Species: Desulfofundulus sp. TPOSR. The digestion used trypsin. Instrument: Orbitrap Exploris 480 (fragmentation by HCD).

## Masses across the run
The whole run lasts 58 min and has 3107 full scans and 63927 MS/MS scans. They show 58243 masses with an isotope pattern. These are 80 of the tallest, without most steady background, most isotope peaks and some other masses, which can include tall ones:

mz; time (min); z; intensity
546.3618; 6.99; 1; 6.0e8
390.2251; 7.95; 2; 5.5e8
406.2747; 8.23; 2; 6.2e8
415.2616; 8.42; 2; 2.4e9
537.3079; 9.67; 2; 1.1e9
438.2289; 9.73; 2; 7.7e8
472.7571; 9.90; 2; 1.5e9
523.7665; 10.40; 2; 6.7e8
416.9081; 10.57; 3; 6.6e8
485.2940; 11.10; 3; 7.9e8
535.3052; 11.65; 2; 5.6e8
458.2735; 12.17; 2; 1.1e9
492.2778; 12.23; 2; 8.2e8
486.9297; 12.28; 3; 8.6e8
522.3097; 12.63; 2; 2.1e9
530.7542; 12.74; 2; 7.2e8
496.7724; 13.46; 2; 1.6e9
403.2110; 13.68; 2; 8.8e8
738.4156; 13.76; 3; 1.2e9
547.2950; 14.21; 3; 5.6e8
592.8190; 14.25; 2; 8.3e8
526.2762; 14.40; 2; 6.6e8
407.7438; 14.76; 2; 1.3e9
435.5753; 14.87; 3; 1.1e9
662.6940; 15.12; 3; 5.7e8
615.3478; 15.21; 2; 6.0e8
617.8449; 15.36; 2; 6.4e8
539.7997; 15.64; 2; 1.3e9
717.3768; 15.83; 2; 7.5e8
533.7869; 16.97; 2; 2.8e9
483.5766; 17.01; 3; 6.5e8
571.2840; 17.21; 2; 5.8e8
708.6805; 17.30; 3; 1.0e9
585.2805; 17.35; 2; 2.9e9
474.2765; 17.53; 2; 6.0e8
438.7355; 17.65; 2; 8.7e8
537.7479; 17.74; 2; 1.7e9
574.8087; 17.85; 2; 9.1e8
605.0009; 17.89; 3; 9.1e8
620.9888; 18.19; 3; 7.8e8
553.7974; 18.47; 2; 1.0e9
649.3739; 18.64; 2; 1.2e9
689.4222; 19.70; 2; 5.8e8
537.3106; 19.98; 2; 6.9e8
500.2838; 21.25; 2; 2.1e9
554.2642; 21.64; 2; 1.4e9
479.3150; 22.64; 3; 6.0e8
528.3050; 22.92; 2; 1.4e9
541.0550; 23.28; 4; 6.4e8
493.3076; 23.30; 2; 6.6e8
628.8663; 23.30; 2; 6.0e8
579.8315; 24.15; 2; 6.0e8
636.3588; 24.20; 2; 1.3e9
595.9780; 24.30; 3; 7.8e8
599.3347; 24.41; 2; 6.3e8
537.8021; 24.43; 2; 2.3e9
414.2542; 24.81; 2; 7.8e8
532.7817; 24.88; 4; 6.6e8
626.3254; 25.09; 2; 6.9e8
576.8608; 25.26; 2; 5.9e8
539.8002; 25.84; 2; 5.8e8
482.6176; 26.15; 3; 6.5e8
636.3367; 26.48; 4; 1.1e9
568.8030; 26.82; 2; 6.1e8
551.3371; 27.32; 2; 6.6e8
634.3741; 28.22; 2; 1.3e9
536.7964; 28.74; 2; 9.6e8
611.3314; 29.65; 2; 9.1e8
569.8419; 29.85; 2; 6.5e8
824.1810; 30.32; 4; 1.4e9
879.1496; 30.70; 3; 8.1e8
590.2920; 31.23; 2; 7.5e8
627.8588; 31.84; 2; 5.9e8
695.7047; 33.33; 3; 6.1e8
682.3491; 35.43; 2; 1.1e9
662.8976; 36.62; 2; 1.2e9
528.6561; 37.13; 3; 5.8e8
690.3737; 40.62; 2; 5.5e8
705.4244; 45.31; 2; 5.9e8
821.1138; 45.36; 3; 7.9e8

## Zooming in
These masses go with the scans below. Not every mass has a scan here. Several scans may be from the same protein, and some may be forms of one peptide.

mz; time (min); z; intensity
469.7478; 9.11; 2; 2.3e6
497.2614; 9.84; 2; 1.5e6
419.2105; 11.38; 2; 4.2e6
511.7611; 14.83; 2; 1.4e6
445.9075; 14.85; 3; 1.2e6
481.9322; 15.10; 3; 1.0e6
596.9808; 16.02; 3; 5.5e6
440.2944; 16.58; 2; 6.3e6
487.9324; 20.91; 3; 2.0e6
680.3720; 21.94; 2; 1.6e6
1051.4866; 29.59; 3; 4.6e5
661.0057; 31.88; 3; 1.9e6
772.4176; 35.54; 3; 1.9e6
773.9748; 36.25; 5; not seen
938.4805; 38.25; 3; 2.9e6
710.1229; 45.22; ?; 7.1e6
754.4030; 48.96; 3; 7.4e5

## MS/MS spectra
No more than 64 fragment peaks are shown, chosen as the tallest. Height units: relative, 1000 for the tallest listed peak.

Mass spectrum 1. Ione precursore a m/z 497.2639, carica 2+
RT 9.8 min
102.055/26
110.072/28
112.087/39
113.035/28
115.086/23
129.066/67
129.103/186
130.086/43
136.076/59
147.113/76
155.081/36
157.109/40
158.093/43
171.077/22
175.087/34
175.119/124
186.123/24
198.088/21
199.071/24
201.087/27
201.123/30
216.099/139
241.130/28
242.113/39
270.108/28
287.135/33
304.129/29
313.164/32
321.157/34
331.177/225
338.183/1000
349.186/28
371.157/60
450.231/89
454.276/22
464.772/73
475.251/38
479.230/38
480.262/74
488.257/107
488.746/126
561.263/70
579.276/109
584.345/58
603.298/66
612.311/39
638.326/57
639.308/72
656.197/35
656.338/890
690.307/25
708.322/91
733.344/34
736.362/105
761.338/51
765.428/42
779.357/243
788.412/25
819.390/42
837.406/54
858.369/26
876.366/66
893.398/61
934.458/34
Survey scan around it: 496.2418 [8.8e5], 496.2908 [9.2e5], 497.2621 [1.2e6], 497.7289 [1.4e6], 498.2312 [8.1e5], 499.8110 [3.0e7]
Fragment matches: 175.119 y1+ +R; 338.183 y2+ +Y; 639.308 y5+ +VSD; 736.362 y6+ +P; 837.406 y7+ +T; 454.276 b4+; 656.338 b6+ +SD; 819.390 b7+ +Y; 157.109 y1-H2O+; 158.093 y1-NH3+; 321.157 y2-NH3+; 241.130 b2-NH3+; 638.326 b6-H2O+; 488.257 p-H2O++; 488.746 p-NH3++; 112.087 immonium R-NH3; 136.076 immonium Y
Best candidate: RTPVSDYR, probability 99%

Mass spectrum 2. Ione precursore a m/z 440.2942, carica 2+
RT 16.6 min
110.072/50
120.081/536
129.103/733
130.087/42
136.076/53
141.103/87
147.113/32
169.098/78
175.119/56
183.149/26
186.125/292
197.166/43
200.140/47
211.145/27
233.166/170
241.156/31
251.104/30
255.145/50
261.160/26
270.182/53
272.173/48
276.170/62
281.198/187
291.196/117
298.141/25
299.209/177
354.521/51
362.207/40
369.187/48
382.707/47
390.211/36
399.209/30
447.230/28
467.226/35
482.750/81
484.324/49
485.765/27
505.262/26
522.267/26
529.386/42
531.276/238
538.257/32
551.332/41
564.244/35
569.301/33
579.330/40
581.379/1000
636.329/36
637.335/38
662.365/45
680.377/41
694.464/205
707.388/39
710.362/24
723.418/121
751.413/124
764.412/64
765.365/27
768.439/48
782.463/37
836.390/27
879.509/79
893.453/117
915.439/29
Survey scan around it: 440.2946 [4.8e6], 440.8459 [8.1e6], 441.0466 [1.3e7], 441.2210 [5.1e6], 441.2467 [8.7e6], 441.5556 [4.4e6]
Fragment matches: 175.119 y1+ +R; 272.173 y2+ +P; 484.324 y4+ +LV; 581.379 y5+ +P; 291.196 y5++; 694.464 y6+ +L; 186.125 b2+ +GK; 299.209 b3+ +L; 255.145 y2-NH3+; 169.098 b2-NH3+; 281.198 b3-H2O+
Best candidate: GKLPLVPR, probability 98%

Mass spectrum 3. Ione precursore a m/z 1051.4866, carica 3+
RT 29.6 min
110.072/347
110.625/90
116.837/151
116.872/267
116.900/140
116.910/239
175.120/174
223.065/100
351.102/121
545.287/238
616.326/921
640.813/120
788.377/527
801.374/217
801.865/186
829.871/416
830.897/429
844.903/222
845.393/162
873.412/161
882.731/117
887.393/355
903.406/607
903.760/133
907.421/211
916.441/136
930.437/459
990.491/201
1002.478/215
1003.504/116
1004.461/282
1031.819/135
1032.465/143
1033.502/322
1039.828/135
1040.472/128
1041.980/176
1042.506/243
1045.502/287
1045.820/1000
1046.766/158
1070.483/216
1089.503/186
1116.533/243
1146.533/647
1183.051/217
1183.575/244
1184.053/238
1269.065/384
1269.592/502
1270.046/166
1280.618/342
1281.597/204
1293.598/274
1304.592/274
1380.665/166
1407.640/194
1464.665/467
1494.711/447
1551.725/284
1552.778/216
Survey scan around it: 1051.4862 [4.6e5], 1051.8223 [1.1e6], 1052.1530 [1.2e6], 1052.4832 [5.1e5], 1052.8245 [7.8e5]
Fragment matches: 175.120 y1+ +R; 545.287 y5+; 616.326 y6+ +A; 788.377 y8+ +GD; 903.406 y9+ +D; 1002.478 y10+ +V; 1089.503 y11+ +S; 1146.533 y12+ +G; 1293.598 y13+ +F; 1407.640 y14+ +N; 1464.665 y15+ +G; 801.374 y16++ +H; 829.871 y17++ +G; 887.393 y18++ +D; 1041.980 y21++ +PLV; 907.421 b8+; 1070.483 b9+ +Y; 1280.618 b11+ +PL; 640.813 b11++; 1494.711 b13+ +VD; 1551.725 b14+ +G; 844.903 b15++ +H; 873.412 b16++ +G; 930.437 b17++ +N; 1032.465 b19++ +FG; 1183.051 b22++ +SVD; 1269.065 b24++ +GD; 1304.592 b25++ +A; 1116.533 b21-H2O++; 1045.502 p-H2O+++; 1045.820 p-NH3+++; 110.072 immonium H
Best candidate: MAQDFASRYPLVDGHGNFGSVDGDAPAAMR, probability 99%

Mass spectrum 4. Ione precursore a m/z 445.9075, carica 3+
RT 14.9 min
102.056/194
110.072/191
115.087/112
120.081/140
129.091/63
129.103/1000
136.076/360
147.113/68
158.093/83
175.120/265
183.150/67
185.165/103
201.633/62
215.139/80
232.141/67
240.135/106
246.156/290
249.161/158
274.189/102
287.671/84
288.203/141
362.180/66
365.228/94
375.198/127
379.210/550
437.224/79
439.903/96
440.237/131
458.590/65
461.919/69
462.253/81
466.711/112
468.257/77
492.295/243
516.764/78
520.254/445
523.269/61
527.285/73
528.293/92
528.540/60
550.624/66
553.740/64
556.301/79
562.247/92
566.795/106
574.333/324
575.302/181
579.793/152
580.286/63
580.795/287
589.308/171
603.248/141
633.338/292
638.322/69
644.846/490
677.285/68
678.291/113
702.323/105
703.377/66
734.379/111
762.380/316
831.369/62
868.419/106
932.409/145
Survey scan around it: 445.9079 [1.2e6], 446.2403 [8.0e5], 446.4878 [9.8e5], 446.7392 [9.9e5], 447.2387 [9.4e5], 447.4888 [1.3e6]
Fragment matches: none made
Best candidate: not identified

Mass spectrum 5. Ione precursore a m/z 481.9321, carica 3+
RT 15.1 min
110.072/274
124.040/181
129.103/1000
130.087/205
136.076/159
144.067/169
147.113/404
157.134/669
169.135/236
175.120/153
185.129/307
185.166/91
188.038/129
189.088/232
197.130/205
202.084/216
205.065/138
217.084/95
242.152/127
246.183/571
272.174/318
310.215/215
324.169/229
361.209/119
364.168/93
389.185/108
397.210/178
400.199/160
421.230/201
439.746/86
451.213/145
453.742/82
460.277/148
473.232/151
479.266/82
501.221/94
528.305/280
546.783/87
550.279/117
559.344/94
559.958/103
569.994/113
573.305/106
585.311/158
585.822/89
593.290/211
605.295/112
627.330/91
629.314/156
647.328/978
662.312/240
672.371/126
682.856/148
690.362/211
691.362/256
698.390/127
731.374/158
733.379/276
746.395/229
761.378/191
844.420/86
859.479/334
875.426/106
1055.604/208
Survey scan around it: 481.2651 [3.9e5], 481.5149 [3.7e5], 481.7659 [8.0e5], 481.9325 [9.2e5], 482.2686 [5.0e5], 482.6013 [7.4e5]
Fragment matches: 147.113 y1+ +K; 421.230 y3+ +HH; 550.279 y4+ +E; 647.328 y5+ +P; 324.169 y5++; 746.395 y6+ +V; 859.479 y7+ +L; 1055.604 y9+ +PV; 528.305 y9++; 185.129 b2+ +AL; 242.152 b3+ +G; 389.185 b4+ +M[+15.9949]; 585.311 b6+ +PV; 698.390 b7+ +L; 129.103 y1-H2O+; 130.087 y1-NH3+; 629.314 y5-H2O+; 157.134 a2+; 310.215 internal PVL; 501.221 internal PEHH; 110.072 immonium H
Best candidate: ALGM[+15.9949]PVLVPEHHK, probability 99%
Probable second peptide in the scan: DTSLRVPHGESGKVVDVK [z=4] - 217.084 b2+; 246.183 y2+; 361.209 y3+; 460.277 y4+; 559.344 y5+; 573.305 b5+; 672.371 b6+

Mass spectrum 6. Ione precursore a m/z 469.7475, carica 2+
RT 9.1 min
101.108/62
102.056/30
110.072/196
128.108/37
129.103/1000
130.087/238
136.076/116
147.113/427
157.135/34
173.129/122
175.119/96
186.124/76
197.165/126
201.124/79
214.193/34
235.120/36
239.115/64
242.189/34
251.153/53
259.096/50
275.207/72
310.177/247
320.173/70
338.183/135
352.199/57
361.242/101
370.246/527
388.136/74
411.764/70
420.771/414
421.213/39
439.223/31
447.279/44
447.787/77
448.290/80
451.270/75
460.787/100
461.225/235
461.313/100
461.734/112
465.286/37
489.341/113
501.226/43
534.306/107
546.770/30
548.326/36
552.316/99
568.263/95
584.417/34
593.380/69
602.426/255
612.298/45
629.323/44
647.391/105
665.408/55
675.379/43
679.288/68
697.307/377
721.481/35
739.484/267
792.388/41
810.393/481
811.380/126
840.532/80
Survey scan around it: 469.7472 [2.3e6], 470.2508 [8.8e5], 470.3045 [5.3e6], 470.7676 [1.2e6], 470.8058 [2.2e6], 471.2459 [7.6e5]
Fragment matches: 147.113 y1+ +K; 310.177 y2+ +Y; 439.223 y3+ +E; 568.263 y4+ +E; 697.307 y5+ +E; 810.393 y6+ +L; 242.189 b2+ +KL; 629.323 b5+ +EEE; 792.388 b6+ +Y; 129.103 y1-H2O+; 130.087 y1-NH3+; 421.213 y3-H2O+; 679.288 y5-H2O+; 612.298 b5-NH3+; 101.108 a1+; 214.193 a2+; 461.225 p-NH3++; 388.136 internal EEE; 501.226 internal LEEE; 102.056 immonium E; 136.076 immonium Y
Best candidate: KLEEEYK, probability 70% / KIEEEYK, probability 30%
Mass alone cannot separate the I and L versions.

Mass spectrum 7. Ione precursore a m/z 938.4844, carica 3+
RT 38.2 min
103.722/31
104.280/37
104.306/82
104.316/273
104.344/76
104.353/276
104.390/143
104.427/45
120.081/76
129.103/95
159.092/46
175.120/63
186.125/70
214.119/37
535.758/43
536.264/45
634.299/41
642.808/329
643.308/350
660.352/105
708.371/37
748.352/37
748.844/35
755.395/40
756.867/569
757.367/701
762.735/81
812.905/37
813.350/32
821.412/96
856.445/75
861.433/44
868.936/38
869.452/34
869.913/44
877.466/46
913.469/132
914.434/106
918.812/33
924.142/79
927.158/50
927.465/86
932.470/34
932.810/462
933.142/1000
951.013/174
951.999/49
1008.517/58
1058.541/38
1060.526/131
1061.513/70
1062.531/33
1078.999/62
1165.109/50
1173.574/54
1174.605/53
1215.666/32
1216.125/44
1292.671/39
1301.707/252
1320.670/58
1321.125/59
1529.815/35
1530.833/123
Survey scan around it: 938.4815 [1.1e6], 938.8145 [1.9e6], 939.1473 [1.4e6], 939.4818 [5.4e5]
Fragment matches: 175.120 y1+ +R; 755.395 y6+; 856.445 y7+ +T; 913.469 y8+ +G; 1060.526 y9+ +F; 1301.707 y11+ +KI; 1529.815 y13+ +LD; 214.119 b2+ +NV; 914.434 b7+; 535.758 b8++ +R; 642.808 b10++ +VD; 756.867 b12++ +LD; 877.466 b14++ +KI; 1058.541 b18++; 634.299 b10-NH3++; 748.352 b12-NH3++; 868.936 b14-NH3++; 1173.574 b20-H2O++; 186.125 a2+; 932.470 p-H2O+++; 932.810 p-NH3+++; 120.081 immonium F; 159.092 immonium W; 536.264 b8++ isotope; 643.308 b10++ isotope; 757.367 b12++ isotope; 933.142 p-NH3+++ isotope
Best candidate: NVWENRDRVDLDKIFGTGTFFQR, probability 90%

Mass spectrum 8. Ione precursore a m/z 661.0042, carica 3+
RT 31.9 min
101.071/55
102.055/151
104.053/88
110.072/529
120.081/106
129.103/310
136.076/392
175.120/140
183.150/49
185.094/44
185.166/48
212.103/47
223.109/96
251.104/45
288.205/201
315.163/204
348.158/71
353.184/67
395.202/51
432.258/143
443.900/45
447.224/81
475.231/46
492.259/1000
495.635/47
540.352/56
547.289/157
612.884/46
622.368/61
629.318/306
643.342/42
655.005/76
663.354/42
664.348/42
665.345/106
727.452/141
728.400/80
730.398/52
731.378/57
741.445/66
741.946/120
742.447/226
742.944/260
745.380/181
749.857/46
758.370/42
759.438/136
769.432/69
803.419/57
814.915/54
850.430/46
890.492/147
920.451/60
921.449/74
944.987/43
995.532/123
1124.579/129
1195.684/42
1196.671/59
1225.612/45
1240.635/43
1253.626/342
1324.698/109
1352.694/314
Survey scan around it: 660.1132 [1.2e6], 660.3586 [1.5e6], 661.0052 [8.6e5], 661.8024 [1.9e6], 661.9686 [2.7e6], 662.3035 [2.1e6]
Fragment matches: 175.120 y1+ +R; 395.202 y3+ +YG; 492.259 y4+ +P; 629.318 y5+ +H; 315.163 y5++; 758.370 y12++; 814.915 y13++ +I; 850.430 y14++ +A; 353.184 b4+; 622.368 b6+ +IR; 769.432 b7+ +F; 995.532 b9+ +PE; 1124.579 b10+ +E; 1253.626 b11+ +E; 1352.694 b12+ +V; 745.380 b13++ +H; 475.231 y4-NH3+; 749.857 y12-NH3++; 741.445 a7+; 1324.698 a12+; 655.005 p-H2O+++; 101.071 immonium Q; 102.055 immonium E; 110.072 immonium H; 120.081 immonium F; 136.076 immonium Y
Best candidate: [-17.0265]-QGLAIRFPEEEVHPYGR, probability 99%

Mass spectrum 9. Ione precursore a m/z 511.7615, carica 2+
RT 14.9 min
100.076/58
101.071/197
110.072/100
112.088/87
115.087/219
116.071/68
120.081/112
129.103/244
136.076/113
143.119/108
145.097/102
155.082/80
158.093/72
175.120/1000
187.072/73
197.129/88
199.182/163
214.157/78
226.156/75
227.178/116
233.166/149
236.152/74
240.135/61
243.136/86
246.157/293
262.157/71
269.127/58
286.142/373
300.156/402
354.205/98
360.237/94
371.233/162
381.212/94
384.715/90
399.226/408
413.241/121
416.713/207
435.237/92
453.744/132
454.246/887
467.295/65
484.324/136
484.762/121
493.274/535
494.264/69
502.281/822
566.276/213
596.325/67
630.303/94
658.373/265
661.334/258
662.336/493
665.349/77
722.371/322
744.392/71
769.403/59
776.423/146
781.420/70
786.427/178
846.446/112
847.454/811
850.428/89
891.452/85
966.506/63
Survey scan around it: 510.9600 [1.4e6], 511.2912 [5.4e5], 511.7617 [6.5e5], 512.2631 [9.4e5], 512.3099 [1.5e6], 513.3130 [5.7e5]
Fragment matches: 175.120 y1+ +R; 435.237 y3+ +LM[+15.9949]; 566.276 y4+ +M; 665.349 y5+ +V; 722.371 y6+ +G; 850.428 y7+ +Q; 158.093 y1-NH3+; 502.281 y4-CH4SO+; 658.373 y6-CH4SO+; 786.427 y7-CH4SO+; 155.082 b2-H2O+; 145.097 a2+; 101.071 immonium Q; 112.088 immonium R-NH3
Best candidate: ATQGVMLM[+15.9949]R, probability 85% / ATQGVM[+15.9949]LMR, probability 15%
These differ only in where the modification sits.

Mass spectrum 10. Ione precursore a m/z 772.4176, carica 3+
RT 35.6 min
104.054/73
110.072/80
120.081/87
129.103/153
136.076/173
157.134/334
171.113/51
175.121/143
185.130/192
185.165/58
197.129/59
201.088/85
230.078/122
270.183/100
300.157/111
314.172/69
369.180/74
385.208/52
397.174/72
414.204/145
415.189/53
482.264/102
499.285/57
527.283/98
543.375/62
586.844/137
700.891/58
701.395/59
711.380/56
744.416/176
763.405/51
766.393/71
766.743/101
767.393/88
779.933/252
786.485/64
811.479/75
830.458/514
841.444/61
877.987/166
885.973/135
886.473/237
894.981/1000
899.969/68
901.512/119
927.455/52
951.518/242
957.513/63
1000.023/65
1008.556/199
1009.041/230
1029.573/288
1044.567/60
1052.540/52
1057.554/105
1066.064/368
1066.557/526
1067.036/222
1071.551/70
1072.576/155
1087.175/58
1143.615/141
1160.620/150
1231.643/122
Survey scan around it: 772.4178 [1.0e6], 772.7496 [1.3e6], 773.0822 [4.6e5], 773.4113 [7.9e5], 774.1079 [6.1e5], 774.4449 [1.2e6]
Fragment matches: none made
Best candidate: none found

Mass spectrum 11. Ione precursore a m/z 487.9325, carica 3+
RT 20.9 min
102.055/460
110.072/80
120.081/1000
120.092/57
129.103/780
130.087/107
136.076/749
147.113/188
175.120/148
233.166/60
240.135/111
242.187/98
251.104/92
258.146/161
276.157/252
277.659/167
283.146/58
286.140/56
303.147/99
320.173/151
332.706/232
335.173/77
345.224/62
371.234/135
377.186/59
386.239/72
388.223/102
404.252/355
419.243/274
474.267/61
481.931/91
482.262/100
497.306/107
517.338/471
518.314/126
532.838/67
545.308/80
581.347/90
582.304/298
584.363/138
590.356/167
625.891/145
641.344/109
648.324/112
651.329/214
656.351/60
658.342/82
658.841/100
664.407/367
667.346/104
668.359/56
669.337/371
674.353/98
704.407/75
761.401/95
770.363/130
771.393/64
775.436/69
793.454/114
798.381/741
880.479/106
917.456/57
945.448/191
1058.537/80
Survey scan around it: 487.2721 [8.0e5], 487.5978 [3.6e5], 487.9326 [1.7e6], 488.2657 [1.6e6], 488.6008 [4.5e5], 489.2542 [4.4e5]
Fragment matches: 147.113 y1+ +K; 276.157 y2+ +E; 404.252 y3+ +K; 517.338 y4+ +L; 664.407 y5+ +F; 332.706 y5++; 793.454 y6+ +E; 880.479 y7+ +S; 320.173 b2+ +YR; 419.243 b3+ +V; 582.304 b4+ +Y; 669.337 b5+ +S; 335.173 b5++; 798.381 b6+ +E; 945.448 b7+ +F; 1058.537 b8+ +L; 658.342 b10++ +KE; 129.103 y1-H2O+; 130.087 y1-NH3+; 258.146 y2-H2O+; 386.239 y3-H2O+; 775.436 y6-H2O+; 388.223 y6-H2O++; 641.344 y10-NH3++; 303.147 b2-NH3+; 283.146 b4-NH3++; 651.329 b5-H2O+; 917.456 a7+; 481.931 p-H2O+++; 242.187 internal LK; 251.104 internal YS; 371.234 internal LKE; 102.055 immonium E; 120.081 immonium F; 136.076 immonium Y; 482.262 p-H2O+++ isotope; 658.841 b10++ isotope
Best candidate: YRVYSEFLKEK, probability 99%

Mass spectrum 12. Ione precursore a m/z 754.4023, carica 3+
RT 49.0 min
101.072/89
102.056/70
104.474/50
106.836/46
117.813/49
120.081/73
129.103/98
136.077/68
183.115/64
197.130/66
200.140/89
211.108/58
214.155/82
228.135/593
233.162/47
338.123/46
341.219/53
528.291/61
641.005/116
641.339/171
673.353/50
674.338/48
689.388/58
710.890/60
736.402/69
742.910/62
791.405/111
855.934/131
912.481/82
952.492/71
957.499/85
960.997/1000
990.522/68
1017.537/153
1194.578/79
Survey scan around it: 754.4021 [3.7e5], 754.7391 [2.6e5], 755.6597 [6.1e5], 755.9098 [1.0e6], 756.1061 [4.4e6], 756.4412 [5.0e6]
Fragment matches: 791.405 y14++; 855.934 y15++ +E; 912.481 y16++ +I; 960.997 y17++ +P; 641.005 y17+++; 1017.537 y18++ +I; 228.135 b2+ +LN; 341.219 b3+ +I; 952.492 y17-NH3++; 211.108 b2-NH3+; 200.140 a2+; 197.130 internal PV; 101.072 immonium Q; 102.056 immonium E; 120.081 immonium F; 641.339 y17+++ isotope
Best candidate: LNIPIEQFGELALQSTNPVR + a sodium ion in place of a proton (+21.982 Da) (site open), probability 40%

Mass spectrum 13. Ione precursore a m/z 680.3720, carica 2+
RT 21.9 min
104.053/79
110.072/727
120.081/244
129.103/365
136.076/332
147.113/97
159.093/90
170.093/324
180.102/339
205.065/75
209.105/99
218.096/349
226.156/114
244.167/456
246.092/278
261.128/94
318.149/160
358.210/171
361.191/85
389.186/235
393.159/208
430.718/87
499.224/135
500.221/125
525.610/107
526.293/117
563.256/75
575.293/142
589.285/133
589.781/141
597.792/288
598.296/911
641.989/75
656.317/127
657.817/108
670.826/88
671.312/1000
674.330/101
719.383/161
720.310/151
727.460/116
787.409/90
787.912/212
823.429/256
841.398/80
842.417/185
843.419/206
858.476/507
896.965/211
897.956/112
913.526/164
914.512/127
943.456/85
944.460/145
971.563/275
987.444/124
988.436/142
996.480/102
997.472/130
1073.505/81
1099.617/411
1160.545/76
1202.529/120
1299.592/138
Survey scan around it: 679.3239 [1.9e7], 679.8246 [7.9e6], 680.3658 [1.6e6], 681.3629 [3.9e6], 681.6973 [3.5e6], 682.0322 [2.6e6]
Fragment matches: 147.113 y1+ +K; 858.476 y9+; 971.563 y10+ +I; 1099.617 y12+ +GA; 261.128 b2+ +IM[+15.9949]; 318.149 b3+ +G; 389.186 b4+ +A; 129.103 y1-H2O+; 361.191 a4+; 104.053 immonium M
Best candidate: IM[+15.9949]GAIGAAQLAAEK, probability 90%

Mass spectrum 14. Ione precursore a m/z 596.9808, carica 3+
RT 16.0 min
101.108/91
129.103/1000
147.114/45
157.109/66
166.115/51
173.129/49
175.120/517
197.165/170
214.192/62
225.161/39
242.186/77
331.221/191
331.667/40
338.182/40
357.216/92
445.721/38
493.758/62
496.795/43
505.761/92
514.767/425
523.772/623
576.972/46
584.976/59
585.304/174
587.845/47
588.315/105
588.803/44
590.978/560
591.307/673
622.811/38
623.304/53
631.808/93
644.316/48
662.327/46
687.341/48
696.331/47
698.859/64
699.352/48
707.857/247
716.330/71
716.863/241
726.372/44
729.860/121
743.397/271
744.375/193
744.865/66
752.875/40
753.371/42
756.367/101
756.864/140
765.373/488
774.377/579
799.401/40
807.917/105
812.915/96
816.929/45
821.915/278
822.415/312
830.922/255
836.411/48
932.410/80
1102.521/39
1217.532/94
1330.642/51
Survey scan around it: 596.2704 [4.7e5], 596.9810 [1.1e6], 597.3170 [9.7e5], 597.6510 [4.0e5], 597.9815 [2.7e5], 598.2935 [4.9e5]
Fragment matches: 175.120 y1+ +R; 331.221 y2+ +R; 166.115 y2++; 662.327 y5+ +ESD; 331.667 y5++; 523.772 y8++ +LRD; 631.808 y10++ +TD; 716.863 y12++ +GI; 774.377 y13++ +D; 830.922 y14++ +I; 242.186 b2+ +KI; 357.216 b3+ +D; 743.397 b7+; 729.860 b13++; 807.917 b14++ +R; 157.109 y1-H2O+; 644.316 y5-H2O+; 514.767 y8-H2O++; 622.811 y10-H2O++; 623.304 y10-NH3++; 707.857 y12-H2O++; 765.373 y13-H2O++; 821.915 y14-H2O++; 822.415 y14-NH3++; 225.161 b2-NH3+; 726.372 b7-NH3+; 799.401 b14-NH3++; 101.108 a1+; 214.192 a2+; 590.978 p-H2O+++; 591.307 p-NH3+++
Best candidate: KIDGITDLRDESDRR, probability 99%

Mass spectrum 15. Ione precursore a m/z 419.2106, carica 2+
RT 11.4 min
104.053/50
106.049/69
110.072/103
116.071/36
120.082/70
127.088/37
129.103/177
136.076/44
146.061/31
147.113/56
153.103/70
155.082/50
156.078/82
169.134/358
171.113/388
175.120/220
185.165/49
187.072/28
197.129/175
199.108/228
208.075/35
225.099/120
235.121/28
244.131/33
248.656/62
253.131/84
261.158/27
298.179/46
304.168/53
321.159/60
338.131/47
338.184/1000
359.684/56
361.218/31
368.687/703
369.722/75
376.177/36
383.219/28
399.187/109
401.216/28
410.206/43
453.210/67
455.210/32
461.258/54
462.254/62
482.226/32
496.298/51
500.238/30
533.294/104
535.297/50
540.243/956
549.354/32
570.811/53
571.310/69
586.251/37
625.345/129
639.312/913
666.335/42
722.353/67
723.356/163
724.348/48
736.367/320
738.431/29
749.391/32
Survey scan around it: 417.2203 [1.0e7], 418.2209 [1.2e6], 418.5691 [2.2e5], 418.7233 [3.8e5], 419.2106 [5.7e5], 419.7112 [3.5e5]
Relative to scan 1, this peptide measures about 156.11 Da lighter. Shared peaks include scan 1's y1+, y2+, y5+ and y6+. Moved by the same mass: that scan's b6+ to 500.238 (b5+ here).
Fragment matches: 175.120 y1+ +R; 338.184 y2+ +Y; 453.210 y3+ +D; 540.243 y4+ +S; 639.312 y5+ +V; 736.367 y6+ +P; 368.687 y6++; 199.108 b2+ +TP; 298.179 b3+ +V; 500.238 b5+ +SD; 321.159 y2-NH3+; 359.684 y6-H2O++; 482.226 b5-H2O+; 171.113 a2+; 410.206 p-H2O++; 169.134 internal PV-CO; 197.129 internal PV; 399.187 internal PVSD; 136.076 immonium Y
Best candidate: TPVSDYR, probability 99%

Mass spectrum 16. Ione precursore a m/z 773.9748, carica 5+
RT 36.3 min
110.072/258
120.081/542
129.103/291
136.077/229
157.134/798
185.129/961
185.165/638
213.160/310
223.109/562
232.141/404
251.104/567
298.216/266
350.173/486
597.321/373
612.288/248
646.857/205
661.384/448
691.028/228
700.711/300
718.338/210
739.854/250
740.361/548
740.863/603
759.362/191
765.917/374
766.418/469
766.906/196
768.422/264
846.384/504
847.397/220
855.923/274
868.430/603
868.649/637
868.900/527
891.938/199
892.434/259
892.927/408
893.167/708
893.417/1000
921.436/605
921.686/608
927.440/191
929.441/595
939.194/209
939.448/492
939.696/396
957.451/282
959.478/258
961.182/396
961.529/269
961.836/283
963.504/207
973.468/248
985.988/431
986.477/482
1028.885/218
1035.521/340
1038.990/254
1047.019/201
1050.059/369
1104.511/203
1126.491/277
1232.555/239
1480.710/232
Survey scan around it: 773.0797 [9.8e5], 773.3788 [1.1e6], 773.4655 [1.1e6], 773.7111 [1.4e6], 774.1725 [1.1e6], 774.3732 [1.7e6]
Fragment matches: 232.141 y2+ +GR; 612.288 y5+ +HQD; 759.362 y6+ +F; 846.384 y7+ +S; 959.478 y8+ +I; 891.938 y15++; 973.468 y16++ +Y; 1047.019 y17++ +F; 185.129 b2+ +IA; 298.216 b3+ +I; 157.134 a2+; 110.072 immonium H; 120.081 immonium F; 136.077 immonium Y; 892.434 y15++ isotope; 892.927 y15++ 2nd isotope
Best candidate: IAIVDSDVHHGDGTQDIFYHDPDVLFISFHQDGR, probability 90%

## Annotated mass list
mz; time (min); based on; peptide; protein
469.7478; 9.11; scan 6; KLEEEYK (I or L uncertain); gyrA
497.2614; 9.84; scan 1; RTPVSDYR; gyrA
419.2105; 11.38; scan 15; TPVSDYR; gyrA
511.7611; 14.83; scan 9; ATQGVMLM[+15.9949]R (site uncertain); gyrA
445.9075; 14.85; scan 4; unlabelled; -
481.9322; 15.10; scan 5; ALGM[+15.9949]PVLVPEHHK; CoA-substrate-specific enzyme activase, putative (A0A1M6LK93)
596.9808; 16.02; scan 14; KIDGITDLRDESDRR; gyrA
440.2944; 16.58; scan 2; GKLPLVPR; Heterodisulfide reductase subunit C (A0A1M6DTW5)
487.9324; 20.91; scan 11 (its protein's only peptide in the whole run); YRVYSEFLKEK; Radical SAM core domain-containing protein (A0A1M6I5S7) (rests on one peptide)
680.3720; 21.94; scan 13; IM[+15.9949]GAIGAAQLAAEK; CoA-substrate-specific enzyme activase, putative (A0A1M6LK93)
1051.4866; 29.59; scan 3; MAQDFASRYPLVDGHGNFGSVDGDAPAAMR; gyrA
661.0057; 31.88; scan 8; [-17.0265]-QGLAIRFPEEEVHPYGR; gyrA
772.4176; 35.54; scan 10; unlabelled; -
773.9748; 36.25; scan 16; IAIVDSDVHHGDGTQDIFYHDPDVLFISFHQDGR; Acetoin utilization deacetylase AcuC (A0A1M6BMN4)
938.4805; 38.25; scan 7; NVWENRDRVDLDKIFGTGTFFQR; Acetoin utilization deacetylase AcuC (A0A1M6BMN4)
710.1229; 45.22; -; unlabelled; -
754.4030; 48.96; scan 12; LNIPIEQFGELALQSTNPVR with a sodium ion in place of a proton (+21.982 Da) (unlocalised) (only a guess); CoA-substrate-specific enzyme activase, putative (A0A1M6LK93), if the peptide is right

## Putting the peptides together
- Scans 1, 3, 6, 8, 9, 14 and 15: 7 peptides of DNA gyrase subunit A (gyrA, A0A1M6D0Y0, Desulfofundulus thermosubterraneus). These scans cover residues 93-122, 285-299, 439-445, 666-682, 721-728 and 784-792 of its 809 residues.
- Scans 5 and 13: 2 peptides of CoA-substrate-specific enzyme activase, putative (SAMN02745219_03170, A0A1M6LK93, Desulfofundulus thermosubterraneus). These scans cover residues 233-259 of its 317 residues. Scan 12 may belong here too.
- Scans 7 and 16: 2 peptides of Acetoin utilization deacetylase AcuC (SAMN02745219_00449, A0A1M6BMN4, Desulfofundulus thermosubterraneus). These scans cover residues 143-176 and 326-348 of its 456 residues.